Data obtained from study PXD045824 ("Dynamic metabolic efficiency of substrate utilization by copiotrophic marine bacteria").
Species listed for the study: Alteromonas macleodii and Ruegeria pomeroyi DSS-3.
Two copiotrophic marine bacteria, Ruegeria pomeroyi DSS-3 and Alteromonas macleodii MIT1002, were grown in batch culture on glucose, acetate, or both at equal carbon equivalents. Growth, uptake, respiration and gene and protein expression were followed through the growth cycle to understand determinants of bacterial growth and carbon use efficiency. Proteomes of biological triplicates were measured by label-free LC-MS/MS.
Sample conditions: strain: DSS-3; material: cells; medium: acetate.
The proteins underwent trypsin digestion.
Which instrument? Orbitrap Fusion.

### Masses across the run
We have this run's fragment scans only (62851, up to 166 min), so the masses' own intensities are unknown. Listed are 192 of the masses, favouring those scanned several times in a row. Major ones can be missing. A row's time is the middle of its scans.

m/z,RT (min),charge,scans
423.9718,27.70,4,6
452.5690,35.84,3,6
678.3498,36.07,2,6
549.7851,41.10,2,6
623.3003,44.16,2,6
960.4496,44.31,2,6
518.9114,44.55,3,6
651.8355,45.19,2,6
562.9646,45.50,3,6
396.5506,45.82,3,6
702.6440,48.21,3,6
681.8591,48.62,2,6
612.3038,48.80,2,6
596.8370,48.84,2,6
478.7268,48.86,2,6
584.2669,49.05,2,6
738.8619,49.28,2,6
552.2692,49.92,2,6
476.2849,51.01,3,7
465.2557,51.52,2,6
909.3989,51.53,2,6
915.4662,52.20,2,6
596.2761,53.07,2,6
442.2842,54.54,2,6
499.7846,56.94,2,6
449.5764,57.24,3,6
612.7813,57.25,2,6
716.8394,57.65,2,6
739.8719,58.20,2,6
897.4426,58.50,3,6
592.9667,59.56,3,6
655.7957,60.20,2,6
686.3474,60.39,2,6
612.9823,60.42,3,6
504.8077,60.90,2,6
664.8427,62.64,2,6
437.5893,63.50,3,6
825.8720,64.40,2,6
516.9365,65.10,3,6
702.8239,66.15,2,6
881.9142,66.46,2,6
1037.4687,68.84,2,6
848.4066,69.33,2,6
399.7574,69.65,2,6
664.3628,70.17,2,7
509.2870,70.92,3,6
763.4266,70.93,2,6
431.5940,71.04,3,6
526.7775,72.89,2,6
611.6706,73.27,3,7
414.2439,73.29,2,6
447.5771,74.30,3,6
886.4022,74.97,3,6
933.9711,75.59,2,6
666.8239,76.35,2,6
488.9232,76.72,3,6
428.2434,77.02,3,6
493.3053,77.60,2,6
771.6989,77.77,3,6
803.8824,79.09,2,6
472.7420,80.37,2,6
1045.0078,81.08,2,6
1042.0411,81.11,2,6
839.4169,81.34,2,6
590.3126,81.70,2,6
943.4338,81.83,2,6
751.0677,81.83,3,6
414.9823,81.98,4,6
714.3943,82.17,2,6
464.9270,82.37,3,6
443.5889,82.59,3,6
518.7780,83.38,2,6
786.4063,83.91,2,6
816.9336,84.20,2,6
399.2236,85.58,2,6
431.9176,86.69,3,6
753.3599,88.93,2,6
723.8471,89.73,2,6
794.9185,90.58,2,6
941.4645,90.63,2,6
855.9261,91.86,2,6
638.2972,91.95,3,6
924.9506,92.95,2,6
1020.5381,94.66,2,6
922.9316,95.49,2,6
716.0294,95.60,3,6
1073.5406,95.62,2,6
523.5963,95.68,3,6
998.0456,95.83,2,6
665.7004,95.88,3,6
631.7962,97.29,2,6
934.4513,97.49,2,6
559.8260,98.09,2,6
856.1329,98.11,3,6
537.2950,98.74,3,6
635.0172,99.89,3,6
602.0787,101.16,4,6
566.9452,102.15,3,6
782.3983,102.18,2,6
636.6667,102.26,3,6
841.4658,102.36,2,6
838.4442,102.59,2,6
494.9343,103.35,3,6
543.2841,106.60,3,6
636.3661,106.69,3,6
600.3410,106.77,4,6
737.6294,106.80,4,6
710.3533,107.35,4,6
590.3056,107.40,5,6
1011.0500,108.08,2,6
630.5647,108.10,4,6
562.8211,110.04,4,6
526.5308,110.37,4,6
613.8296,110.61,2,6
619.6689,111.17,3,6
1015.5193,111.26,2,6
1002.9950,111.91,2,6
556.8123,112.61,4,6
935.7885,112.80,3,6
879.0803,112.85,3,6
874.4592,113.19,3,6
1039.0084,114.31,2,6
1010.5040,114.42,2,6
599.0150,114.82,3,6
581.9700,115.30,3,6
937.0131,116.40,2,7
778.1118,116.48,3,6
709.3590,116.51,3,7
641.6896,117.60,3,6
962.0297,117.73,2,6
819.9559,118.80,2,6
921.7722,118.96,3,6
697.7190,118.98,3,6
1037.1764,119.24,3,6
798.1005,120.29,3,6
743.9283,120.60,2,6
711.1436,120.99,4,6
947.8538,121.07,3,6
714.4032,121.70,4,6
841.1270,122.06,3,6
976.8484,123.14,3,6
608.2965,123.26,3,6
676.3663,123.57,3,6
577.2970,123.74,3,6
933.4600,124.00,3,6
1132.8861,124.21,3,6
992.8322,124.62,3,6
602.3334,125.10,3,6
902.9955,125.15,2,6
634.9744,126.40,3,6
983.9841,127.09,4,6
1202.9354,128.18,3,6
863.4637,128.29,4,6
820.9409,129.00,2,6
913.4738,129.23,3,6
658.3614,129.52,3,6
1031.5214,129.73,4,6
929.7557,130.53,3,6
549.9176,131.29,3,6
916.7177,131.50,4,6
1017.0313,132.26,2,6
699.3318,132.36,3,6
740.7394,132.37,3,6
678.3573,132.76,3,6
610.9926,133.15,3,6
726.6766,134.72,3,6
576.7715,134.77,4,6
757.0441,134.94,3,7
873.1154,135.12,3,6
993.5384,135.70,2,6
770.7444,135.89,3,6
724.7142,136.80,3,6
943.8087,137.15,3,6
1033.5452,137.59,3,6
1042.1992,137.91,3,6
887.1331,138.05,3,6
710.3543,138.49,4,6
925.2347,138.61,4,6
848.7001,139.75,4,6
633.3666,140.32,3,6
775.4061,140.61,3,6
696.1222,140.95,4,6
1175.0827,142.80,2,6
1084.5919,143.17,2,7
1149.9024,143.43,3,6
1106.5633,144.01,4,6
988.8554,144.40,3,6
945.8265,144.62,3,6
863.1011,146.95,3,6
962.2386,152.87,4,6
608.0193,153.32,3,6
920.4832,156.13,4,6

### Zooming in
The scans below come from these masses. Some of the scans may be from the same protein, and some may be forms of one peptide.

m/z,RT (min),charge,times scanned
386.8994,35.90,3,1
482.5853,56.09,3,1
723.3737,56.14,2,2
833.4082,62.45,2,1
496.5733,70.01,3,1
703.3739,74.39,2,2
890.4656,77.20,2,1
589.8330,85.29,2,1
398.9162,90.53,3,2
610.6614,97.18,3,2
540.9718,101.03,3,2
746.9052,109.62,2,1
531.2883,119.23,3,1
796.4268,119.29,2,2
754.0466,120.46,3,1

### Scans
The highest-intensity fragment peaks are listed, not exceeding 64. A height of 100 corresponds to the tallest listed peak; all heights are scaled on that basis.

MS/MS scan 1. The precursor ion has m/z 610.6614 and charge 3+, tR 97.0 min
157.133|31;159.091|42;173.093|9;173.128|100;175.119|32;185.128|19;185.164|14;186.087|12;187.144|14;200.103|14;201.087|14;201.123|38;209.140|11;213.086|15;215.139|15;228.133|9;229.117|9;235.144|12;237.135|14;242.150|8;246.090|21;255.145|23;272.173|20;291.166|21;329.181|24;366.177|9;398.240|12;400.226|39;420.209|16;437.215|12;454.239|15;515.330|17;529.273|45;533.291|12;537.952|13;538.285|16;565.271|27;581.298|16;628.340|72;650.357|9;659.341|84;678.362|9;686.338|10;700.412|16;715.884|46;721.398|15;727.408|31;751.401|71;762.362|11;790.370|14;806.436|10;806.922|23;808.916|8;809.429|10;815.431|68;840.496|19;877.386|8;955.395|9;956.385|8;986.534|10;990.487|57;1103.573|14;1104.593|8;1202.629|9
Call: not identified

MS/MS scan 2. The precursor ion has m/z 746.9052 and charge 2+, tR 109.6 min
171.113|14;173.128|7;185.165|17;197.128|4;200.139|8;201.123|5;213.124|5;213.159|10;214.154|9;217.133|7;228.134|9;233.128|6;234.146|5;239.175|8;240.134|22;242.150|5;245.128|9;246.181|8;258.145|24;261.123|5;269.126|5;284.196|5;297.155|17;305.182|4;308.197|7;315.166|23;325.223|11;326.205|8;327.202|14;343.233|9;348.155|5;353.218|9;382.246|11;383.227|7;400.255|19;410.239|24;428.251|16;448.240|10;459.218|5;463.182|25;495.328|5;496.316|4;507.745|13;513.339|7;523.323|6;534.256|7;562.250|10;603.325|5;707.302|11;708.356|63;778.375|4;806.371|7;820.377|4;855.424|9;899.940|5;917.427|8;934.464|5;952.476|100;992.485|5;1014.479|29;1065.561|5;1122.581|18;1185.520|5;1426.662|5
Call: IGSIGIPFPYSDVK (0.99)
From: AMP-binding enzyme (SPO3003, Q5LP47)
Identified fragments: 171.113: b2, 173.128: SI-CO internal, 201.123: SI internal, 217.133: PF-CO internal, 233.128: PY-CO internal, 240.134: b3-H2O, 245.128: PF internal, 246.181: y2, 258.145: b3, 261.123: PY internal, 284.196: IGI internal, 315.166: GSIG internal, 348.155: PYS internal, 353.218: b4-H2O, 400.255: a5, 410.239: b5-H2O, 428.251: b5, 448.240: y4, 463.182: PYSD internal, 523.323: b6-H2O, 562.250: PYSDV internal, 707.302: PFPYSD internal, 708.356: y6, 855.424: y7, 934.464: y8-H2O, 952.476: y8, 1065.561: y9, 1122.581: y10
Looks chimeric with: QIPGNMPSLTAIPPGC(cam)PFSPR [z=3] - 242.150: b2, 603.325: y5, 820.377: y7, 917.427: y8, 1014.479: y9

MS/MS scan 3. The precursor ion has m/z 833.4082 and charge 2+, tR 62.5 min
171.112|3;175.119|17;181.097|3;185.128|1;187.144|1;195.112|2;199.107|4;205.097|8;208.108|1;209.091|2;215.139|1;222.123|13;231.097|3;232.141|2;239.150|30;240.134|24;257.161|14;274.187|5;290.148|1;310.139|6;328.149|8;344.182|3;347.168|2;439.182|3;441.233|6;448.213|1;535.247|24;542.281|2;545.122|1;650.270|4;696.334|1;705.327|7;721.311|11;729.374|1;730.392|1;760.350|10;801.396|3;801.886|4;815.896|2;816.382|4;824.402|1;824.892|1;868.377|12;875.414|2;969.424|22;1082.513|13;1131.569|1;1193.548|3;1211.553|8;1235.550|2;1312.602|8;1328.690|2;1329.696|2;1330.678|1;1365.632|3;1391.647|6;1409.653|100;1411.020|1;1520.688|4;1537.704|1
Call: KQPTELTFADSTGDR (0.99)
From: AMP-binding enzyme (SPO3003, Q5LP47)
Identified fragments: 171.112: PT-CO internal, 175.119: y1, 181.097: PT-H2O internal, 187.144: LT-CO internal, 199.107: PT internal, 215.139: LT internal, 231.097: TE internal, 239.150: b2-H2O, 240.134: b2-NH3, 257.161: b2, 290.148: y2, 310.139: PTE-H2O internal, 328.149: PTE internal, 344.182: TEL internal, 347.168: y3, 441.233: PTEL internal, 448.213: y4, 535.247: y5, 542.281: PTELT internal, 650.270: y6, 705.327: y13++, 721.311: y7, 760.350: y14-H2O++, 824.402: parent-H2O++, 824.892: parent-NH3++, 868.377: y8, 969.424: y9, 1082.513: y10, 1131.569: b10, 1193.548: y11-H2O, 1211.553: y11, 1312.602: y12, 1391.647: y13-H2O, 1409.653: y13, 1520.688: y14-NH3, 1537.704: y14

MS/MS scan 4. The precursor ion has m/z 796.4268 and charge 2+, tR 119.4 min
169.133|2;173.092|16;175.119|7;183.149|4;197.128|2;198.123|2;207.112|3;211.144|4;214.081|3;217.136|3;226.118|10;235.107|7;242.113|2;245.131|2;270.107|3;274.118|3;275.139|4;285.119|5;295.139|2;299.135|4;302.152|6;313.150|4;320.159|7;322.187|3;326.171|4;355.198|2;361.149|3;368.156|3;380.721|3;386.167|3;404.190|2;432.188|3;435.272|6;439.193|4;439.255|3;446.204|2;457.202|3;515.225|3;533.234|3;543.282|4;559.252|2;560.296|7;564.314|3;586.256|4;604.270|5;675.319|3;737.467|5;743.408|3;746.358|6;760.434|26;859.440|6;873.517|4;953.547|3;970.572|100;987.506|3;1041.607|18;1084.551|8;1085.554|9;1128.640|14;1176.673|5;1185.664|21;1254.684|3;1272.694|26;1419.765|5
Call: TAFSGSAPLPVELFR (0.99)
From: AMP-binding enzyme (SPO3003, Q5LP47)
Identified fragments: 169.133: PV-CO internal, 173.092: b2, 175.119: y1, 183.149: PL-CO internal, 197.128: PV internal, 207.112: FS-CO internal, 211.144: PL internal, 235.107: FS internal, 302.152: b3-H2O, 313.150: GSAP internal, 320.159: b3, 322.187: y2, 326.171: PVE internal, 435.272: y3, 439.255: LPVE internal, 446.204: b5-H2O, 533.234: b6-H2O, 564.314: y4, 604.270: b7-H2O, 743.408: y6-NH3, 760.434: y6, 873.517: y7, 953.547: y8-NH3, 970.572: y8, 1041.607: y9, 1128.640: y10, 1185.664: y11, 1254.684: y12-H2O, 1272.694: y12, 1419.765: y13

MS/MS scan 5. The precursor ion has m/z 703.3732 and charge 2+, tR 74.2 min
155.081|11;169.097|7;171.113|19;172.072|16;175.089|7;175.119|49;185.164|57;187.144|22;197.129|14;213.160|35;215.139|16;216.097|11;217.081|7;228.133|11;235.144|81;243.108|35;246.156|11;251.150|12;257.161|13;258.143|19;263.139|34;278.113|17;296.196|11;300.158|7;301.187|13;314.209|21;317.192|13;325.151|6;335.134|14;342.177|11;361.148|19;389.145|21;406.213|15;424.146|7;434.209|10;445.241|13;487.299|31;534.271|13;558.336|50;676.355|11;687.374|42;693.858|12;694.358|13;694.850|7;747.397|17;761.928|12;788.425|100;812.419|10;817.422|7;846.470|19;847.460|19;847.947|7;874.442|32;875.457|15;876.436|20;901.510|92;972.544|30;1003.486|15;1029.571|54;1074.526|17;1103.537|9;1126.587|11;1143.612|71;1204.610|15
Call: VYNGALTEAGLAAR (0.99)
From: AMP-binding enzyme (SPO3003, Q5LP47)
Identified fragments: 171.113: GL internal, 172.072: NG internal, 175.119: y1, 187.144: LT-CO internal, 197.129: LT-H2O internal, 215.139: LT internal, 235.144: a2, 243.108: NGA internal, 246.156: y2, 263.139: b2, 278.113: YN internal, 317.192: y3, 335.134: YNG internal, 487.299: y5, 558.336: y6, 687.374: y7, 788.425: y8, 901.510: y9, 972.544: y10, 1029.571: y11, 1126.587: y12-NH3, 1143.612: y12

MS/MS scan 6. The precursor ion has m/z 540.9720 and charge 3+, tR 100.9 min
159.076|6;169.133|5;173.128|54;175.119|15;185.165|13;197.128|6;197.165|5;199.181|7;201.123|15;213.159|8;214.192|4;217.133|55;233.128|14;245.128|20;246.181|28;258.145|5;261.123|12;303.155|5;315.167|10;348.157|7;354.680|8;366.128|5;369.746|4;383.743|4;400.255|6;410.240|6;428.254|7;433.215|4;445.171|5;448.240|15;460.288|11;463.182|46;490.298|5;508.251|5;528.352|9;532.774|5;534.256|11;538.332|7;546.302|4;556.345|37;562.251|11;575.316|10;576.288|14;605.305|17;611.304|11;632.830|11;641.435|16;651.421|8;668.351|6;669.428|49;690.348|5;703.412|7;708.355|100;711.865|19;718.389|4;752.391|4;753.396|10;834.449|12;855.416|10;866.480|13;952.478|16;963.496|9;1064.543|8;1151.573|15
Against scan 2, the neutral mass is about 128.10 Da heavier. Shared peaks include that scan's y2, y4, y6, y7 and y8. Shifted by that mass: that scan's b5 to 556.345 (b6 here).
Call: KIGSIGIPFPYSDVK (0.99)
From: AMP-binding enzyme (SPO3003, Q5LP47)
Identified fragments: 214.192: a2, 246.181: y2, 258.145: IGS internal, 315.167: GSIG internal, 348.157: PYS internal, 354.680: y6++, 366.128: YSD internal, 383.743: b8++, 448.240: y4, 463.182: PYSD internal, 528.352: a6, 538.332: b6-H2O, 556.345: b6, 562.251: PYSDV internal, 611.304: y5, 641.435: a7, 651.421: b7-H2O, 669.428: b7, 690.348: y6-H2O, 708.355: y6, 855.416: y7, 952.478: y8
Looks chimeric with: SLSALSTEMKDLATR [z=3] - 175.119: y1, 201.123: b2, 460.288: y4, 575.316: y5, 703.412: y6, 834.449: y7, 963.496: y8, 1064.543: y9, 1151.573: y10

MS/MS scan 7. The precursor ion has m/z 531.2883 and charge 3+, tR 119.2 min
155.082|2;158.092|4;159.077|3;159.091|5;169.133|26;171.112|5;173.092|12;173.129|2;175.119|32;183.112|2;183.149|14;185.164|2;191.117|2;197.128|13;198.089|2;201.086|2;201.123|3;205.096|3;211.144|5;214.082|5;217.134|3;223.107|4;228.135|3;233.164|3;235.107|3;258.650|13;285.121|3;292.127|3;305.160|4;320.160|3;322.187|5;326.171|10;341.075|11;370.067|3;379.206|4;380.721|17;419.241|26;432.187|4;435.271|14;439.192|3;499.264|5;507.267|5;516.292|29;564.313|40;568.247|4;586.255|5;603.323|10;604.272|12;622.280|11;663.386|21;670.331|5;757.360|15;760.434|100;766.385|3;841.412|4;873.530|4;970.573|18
Same neutral mass as scan 4, in a different charge state and at about the same time. Recurring here: scan 4's b2, b3, y1, y2, y3, y4, y6 and y8.
Call: TAFSGSAPLPVELFR (0.99)
From: AMP-binding enzyme (SPO3003, Q5LP47)
Identified fragments: 155.082: b2-H2O, 158.092: y1-NH3, 159.077: SA internal, 169.133: PV-CO internal, 173.092: b2, 175.119: y1, 183.149: PL-CO internal, 197.128: PV internal, 211.144: PL internal, 235.107: FS internal, 292.127: FSG internal, 305.160: y2-NH3, 320.160: b3, 322.187: y2, 326.171: PVE internal, 380.721: y6++, 435.271: y3, 564.313: y4, 604.272: b7-H2O, 622.280: b7, 663.386: y5, 760.434: y6, 970.573: y8

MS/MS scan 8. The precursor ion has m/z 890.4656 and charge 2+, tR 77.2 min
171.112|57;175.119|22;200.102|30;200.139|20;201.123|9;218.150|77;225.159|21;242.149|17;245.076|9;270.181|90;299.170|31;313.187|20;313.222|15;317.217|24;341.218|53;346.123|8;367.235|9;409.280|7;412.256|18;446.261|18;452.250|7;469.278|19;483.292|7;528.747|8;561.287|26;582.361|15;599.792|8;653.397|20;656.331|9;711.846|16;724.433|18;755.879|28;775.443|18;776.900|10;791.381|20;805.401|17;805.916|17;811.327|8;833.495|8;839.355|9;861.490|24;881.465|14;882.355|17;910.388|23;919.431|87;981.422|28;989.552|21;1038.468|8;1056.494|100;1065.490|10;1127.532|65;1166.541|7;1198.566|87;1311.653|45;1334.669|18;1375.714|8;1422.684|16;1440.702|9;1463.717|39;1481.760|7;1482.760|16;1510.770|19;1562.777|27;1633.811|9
Call: GLVAQLAAHGATEDEVAK (0.99)
From: AMP-binding enzyme (SPO3003, Q5LP47)
Identified fragments: 171.112: b2, 200.102: AQ internal, 200.139: y2-H2O, 201.123: y2-NH3, 218.150: y2, 242.149: QL internal, 245.076: ED internal, 270.181: b3, 299.170: VAQ internal, 313.187: AQL internal, 313.222: a4, 317.217: y3, 341.218: b4, 346.123: TED internal, 412.256: LVAQ internal, 446.261: y4, 452.250: b5-NH3, 469.278: b5, 528.747: y10++, 561.287: y5, 582.361: b6, 599.792: y12++, 653.397: b7, 656.331: y13++, 711.846: y14-NH3++, 724.433: b8, 755.879: y15++, 791.381: y7, 833.495: a9, 861.490: b9, 881.465: parent-H2O++, 919.431: y9, 989.552: b11, 1056.494: y10, 1127.532: y11, 1198.566: y12, 1311.653: y13, 1334.669: b14, 1422.684: y14-NH3, 1463.717: b15, 1562.777: b16, 1633.811: b17

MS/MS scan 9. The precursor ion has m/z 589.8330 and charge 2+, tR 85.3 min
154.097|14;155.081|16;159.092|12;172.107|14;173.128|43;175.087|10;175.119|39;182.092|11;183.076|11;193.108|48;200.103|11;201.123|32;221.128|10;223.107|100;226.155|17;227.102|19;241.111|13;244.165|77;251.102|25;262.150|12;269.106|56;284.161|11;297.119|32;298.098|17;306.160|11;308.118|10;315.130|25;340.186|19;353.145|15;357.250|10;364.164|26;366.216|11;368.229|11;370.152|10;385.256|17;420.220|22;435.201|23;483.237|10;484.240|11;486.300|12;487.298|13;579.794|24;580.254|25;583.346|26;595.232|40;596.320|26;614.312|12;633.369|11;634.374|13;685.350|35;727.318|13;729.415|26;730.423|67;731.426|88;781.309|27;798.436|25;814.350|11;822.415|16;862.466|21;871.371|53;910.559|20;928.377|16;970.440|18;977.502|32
Call: HMTILPELPK (0.99)
From: AMP-binding enzyme (SPO3003, Q5LP47)
Identified fragments: 226.155: y2-H2O, 241.111: a2, 244.165: y2, 269.106: b2, 357.250: y3, 370.152: b3, 483.237: b4, 583.346: y5, 596.320: b5, 822.415: b7, 910.559: y8
Looks chimeric with: SYFWC(cam)AC(cam)GK [z=2] - 251.102: b2, 364.164: y3, 435.201: y4, 595.232: y5, 781.309: y6, 928.377: y7

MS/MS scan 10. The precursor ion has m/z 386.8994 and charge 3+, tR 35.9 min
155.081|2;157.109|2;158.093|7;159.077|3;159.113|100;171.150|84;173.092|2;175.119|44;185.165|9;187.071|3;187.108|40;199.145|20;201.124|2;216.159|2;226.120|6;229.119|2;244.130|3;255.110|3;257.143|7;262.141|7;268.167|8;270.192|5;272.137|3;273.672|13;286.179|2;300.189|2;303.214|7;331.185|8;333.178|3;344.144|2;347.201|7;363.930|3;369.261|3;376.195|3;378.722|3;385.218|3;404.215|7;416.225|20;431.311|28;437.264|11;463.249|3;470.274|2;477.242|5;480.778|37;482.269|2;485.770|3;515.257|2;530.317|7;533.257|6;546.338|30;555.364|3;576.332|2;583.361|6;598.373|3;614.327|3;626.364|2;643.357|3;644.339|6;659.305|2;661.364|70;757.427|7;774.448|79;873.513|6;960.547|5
Call: VVSVIDDKKR (0.99)
From: AMP-binding enzyme (SPO3003, Q5LP47)
Identified fragments: 157.109: y1-H2O, 158.093: y1-NH3, 159.113: VS-CO internal, 171.150: a2, 175.119: y1, 187.108: VS internal, 199.145: b2, 201.124: ID-CO internal, 216.159: y3++, 229.119: ID internal, 244.130: DK internal, 268.167: b3-H2O, 273.672: y4++, 286.179: b3, 303.214: y2, 331.185: y5++, 344.144: IDD internal, 378.722: y6-H2O++, 431.311: y3, 437.264: y7++, 480.778: y8++, 530.317: y9++, 546.338: y4, 643.357: y5-H2O, 644.339: y5-NH3, 661.364: y5, 757.427: y6-NH3, 774.448: y6, 873.513: y7, 960.547: y8

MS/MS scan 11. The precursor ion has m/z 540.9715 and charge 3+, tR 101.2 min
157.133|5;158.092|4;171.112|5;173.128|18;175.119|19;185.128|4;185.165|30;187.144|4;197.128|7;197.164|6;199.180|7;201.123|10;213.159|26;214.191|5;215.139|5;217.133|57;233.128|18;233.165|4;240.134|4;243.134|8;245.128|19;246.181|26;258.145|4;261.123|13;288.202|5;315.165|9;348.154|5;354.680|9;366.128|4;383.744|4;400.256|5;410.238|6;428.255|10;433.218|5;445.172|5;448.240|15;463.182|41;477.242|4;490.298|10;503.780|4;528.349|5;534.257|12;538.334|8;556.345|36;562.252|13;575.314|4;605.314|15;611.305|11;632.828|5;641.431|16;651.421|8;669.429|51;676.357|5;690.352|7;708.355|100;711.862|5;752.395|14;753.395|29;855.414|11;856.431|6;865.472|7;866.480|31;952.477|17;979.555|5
Same precursor as scan 6 and at about the same time. Shared peaks include scan 6's b7, b8++, y2, y4, y5, y6, y6++ and y8.
Call: KIGSIGIPFPYSDVK (0.99)
From: AMP-binding enzyme (SPO3003, Q5LP47)
Identified fragments: 214.191: a2, 240.134: IGS-H2O internal, 246.181: y2, 258.145: IGS internal, 315.165: GSIG internal, 348.154: PYS internal, 354.680: y6++, 366.128: YSD internal, 383.744: b8++, 448.240: y4, 463.182: PYSD internal, 528.349: a6, 538.334: b6-H2O, 556.345: b6, 562.252: PYSDV internal, 611.305: y5, 641.431: a7, 651.421: b7-H2O, 669.429: b7, 708.355: y6, 952.477: y8

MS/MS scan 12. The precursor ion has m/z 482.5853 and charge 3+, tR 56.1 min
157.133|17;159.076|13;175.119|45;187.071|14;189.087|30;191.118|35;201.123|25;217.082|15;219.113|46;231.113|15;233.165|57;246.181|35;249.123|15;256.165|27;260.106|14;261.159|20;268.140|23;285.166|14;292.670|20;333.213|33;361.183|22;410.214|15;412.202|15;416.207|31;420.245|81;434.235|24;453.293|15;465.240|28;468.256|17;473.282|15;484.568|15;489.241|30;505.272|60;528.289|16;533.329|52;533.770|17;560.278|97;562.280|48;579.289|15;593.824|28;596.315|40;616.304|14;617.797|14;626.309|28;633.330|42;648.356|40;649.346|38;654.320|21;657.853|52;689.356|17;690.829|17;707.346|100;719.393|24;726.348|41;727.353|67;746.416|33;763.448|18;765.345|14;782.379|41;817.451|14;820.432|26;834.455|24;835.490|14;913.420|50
Call: MQRPVDADISSVK (0.99)
From: AMP-binding enzyme (SPO3003, Q5LP47)
Identified fragments: 246.181: y2, 260.106: b2, 333.213: y3, 416.207: b3, 420.245: y4, 468.256: RPVD internal, 533.329: y5, 593.824: y11++, 648.356: y6, 649.346: y12-NH3++, 657.853: y12++, 719.393: y7, 727.353: b6, 913.420: b8

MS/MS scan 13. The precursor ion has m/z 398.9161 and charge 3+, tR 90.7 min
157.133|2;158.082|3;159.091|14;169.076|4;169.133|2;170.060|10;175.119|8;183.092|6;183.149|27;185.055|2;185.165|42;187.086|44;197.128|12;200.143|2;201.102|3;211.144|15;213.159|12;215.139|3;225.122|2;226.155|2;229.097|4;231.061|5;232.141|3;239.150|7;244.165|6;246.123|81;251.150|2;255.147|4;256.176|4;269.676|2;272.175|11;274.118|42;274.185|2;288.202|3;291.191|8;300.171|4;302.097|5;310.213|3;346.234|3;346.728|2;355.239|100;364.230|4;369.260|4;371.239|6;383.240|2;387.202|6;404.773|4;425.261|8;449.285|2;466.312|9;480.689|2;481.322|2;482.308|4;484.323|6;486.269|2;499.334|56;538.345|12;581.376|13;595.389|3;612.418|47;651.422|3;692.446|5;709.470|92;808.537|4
Call: SWIVPLVRPK (0.99)
From: AMP-binding enzyme (SPO3003, Q5LP47)
Identified fragments: 159.091: Imm-W, 169.133: VP-CO internal, 183.149: PL-CO internal, 185.165: IV-CO internal, 197.128: VP internal, 211.144: PL internal, 213.159: IV internal, 226.155: y2-H2O, 244.165: y2, 246.123: a2, 256.176: VR internal, 272.175: WI-CO internal, 274.118: b2, 300.171: WI internal, 310.213: IVP internal, 346.728: y6-NH3++, 355.239: y6++, 369.260: LVR internal, 383.240: y3-NH3, 387.202: b3, 404.773: y7++, 466.312: PLVR internal, 481.322: y4-H2O, 482.308: y4-NH3, 486.269: b4, 499.334: y4, 595.389: y5-NH3, 612.418: y5, 692.446: y6-NH3, 709.470: y6, 808.537: y7

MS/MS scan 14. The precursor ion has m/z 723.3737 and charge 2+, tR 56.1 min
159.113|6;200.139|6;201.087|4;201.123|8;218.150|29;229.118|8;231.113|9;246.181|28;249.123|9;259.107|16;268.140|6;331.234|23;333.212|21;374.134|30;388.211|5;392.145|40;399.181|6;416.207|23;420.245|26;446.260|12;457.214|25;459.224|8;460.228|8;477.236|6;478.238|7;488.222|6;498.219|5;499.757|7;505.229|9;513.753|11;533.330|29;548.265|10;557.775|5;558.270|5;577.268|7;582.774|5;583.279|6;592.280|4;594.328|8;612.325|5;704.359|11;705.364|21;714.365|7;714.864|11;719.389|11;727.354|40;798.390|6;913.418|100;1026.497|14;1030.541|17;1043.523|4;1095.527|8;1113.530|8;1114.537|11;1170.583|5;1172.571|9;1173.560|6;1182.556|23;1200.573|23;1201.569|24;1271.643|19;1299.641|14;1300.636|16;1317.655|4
Same neutral mass as scan 12, at another charge and at about the same time. Shared peaks include scan 12's b3, b6, b8, y2, y3, y4, y5 and y7.
Call: MQRPVDADISSVK (0.99)
From: AMP-binding enzyme (SPO3003, Q5LP47)
Identified fragments: 201.123: IS internal, 229.118: DI internal, 246.181: y2, 333.212: y3, 388.211: a3, 399.181: b3-NH3, 416.207: b3, 420.245: y4, 457.214: b8++, 498.219: PVDAD internal, 513.753: b9++, 533.330: y5, 548.265: b10-H2O++, 592.280: b11-NH3++, 612.325: b5, 714.365: parent-H2O++, 714.864: parent-NH3++, 719.389: y7, 727.354: b6, 798.390: b7, 913.418: b8, 1026.497: b9, 1030.541: y10, 1095.527: b10-H2O, 1113.530: b10, 1172.571: a11, 1182.556: b11-H2O, 1200.573: b11, 1201.569: b11 M+1, 1271.643: a12, 1299.641: b12, 1300.636: b12 M+1

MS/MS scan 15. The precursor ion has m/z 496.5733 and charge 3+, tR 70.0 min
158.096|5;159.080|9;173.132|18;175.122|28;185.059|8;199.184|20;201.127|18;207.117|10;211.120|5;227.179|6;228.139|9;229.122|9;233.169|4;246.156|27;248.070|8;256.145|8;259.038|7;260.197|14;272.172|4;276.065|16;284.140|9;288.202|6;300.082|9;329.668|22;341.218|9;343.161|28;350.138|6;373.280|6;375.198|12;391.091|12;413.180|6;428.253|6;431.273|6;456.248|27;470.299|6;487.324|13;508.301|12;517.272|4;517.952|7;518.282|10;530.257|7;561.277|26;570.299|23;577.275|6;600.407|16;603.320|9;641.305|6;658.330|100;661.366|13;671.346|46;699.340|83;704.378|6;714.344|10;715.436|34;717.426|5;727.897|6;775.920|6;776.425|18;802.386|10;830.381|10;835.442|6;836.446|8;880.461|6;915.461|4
Call: ARVENEMPWEAR (0.99)
From: AMP-binding enzyme (SPO3003, Q5LP47)
Identified fragments: 211.120: b2-NH3, 246.156: y2, 256.145: PW-CO internal, 284.140: PW internal, 329.668: y5++, 343.161: VEN internal, 375.198: y3, 413.180: PWE internal, 561.277: y4, 570.299: b5, 641.305: y5-NH3, 658.330: y5, 671.346: a6, 699.340: b6, 802.386: a7, 830.381: b7

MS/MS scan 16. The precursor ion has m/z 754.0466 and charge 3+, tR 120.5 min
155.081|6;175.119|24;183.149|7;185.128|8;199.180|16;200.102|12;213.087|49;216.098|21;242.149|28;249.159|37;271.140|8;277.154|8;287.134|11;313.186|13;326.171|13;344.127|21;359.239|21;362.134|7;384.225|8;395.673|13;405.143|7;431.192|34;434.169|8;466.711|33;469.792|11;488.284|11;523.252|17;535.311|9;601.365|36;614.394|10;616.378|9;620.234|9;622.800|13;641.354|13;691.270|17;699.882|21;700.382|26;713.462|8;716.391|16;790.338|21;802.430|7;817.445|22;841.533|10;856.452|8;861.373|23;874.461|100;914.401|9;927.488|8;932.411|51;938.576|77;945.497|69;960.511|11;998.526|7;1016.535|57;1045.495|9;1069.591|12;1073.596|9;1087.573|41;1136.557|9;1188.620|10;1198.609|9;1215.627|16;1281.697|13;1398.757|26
Call: SQAM(ox)GEAVAALQAAAGTDLEALR (0.99)
From: Cytochrome c-554 (cycF, Q5LRM6)
Identified fragments: 175.119: y1, 185.128: AL internal, 200.102: QA internal, 216.098: b2, 242.149: LQ internal, 271.140: QAA internal, 287.134: b3, 313.186: ALQ internal, 359.239: y3, 384.225: AALQ internal, 405.143: AM(ox)GE internal, 434.169: b4, 488.284: y4, 601.365: y5, 620.234: b6, 691.270: b7, 700.382: y14++, 716.391: y6, 790.338: b8, 817.445: y7, 856.452: y8-H2O, 861.373: b9, 874.461: y8, 914.401: b10-H2O, 927.488: y9-H2O, 932.411: b10, 945.497: y9, 998.526: y10-H2O, 1016.535: y10, 1045.495: b11, 1087.573: y11, 1198.609: y12-NH3, 1215.627: y12
Looks chimeric with: LYDTYGFPLDLTQDALREK [z=3] - 277.154: b2, 616.378: y5, 960.511: y8, 1073.596: y9, 1188.620: y10, 1398.757: y12

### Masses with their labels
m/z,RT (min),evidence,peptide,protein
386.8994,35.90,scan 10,VVSVIDDKKR,AMP-binding enzyme (Q5LP47)
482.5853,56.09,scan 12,MQRPVDADISSVK,AMP-binding enzyme (Q5LP47)
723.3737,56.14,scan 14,MQRPVDADISSVK,AMP-binding enzyme (Q5LP47)
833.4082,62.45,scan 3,KQPTELTFADSTGDR,AMP-binding enzyme (Q5LP47)
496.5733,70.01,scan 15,ARVENEMPWEAR,AMP-binding enzyme (Q5LP47)
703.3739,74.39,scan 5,VYNGALTEAGLAAR,AMP-binding enzyme (Q5LP47)
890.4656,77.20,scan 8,GLVAQLAAHGATEDEVAK,AMP-binding enzyme (Q5LP47)
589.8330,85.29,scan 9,HMTILPELPK,AMP-binding enzyme (Q5LP47)
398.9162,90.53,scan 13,SWIVPLVRPK,AMP-binding enzyme (Q5LP47)
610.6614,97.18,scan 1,unknown,-
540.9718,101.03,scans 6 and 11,KIGSIGIPFPYSDVK,AMP-binding enzyme (Q5LP47)
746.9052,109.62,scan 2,IGSIGIPFPYSDVK,AMP-binding enzyme (Q5LP47)
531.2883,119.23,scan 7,TAFSGSAPLPVELFR,AMP-binding enzyme (Q5LP47)
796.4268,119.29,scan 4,TAFSGSAPLPVELFR,AMP-binding enzyme (Q5LP47)
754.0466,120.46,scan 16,SQAM(ox)GEAVAALQAAAGTDLEALR,cycF

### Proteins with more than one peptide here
- Scans 2, 3, 4, 5, 6, 7, 8, 9, 10, 11, 12, 13, 14 and 15: 11 peptides of AMP-binding enzyme (SPO3003, Q5LP47). These scans cover residues 10-21, 175-184, 205-219, 327-354, 387-401, 547-556 and 575-616 of its 629 residues.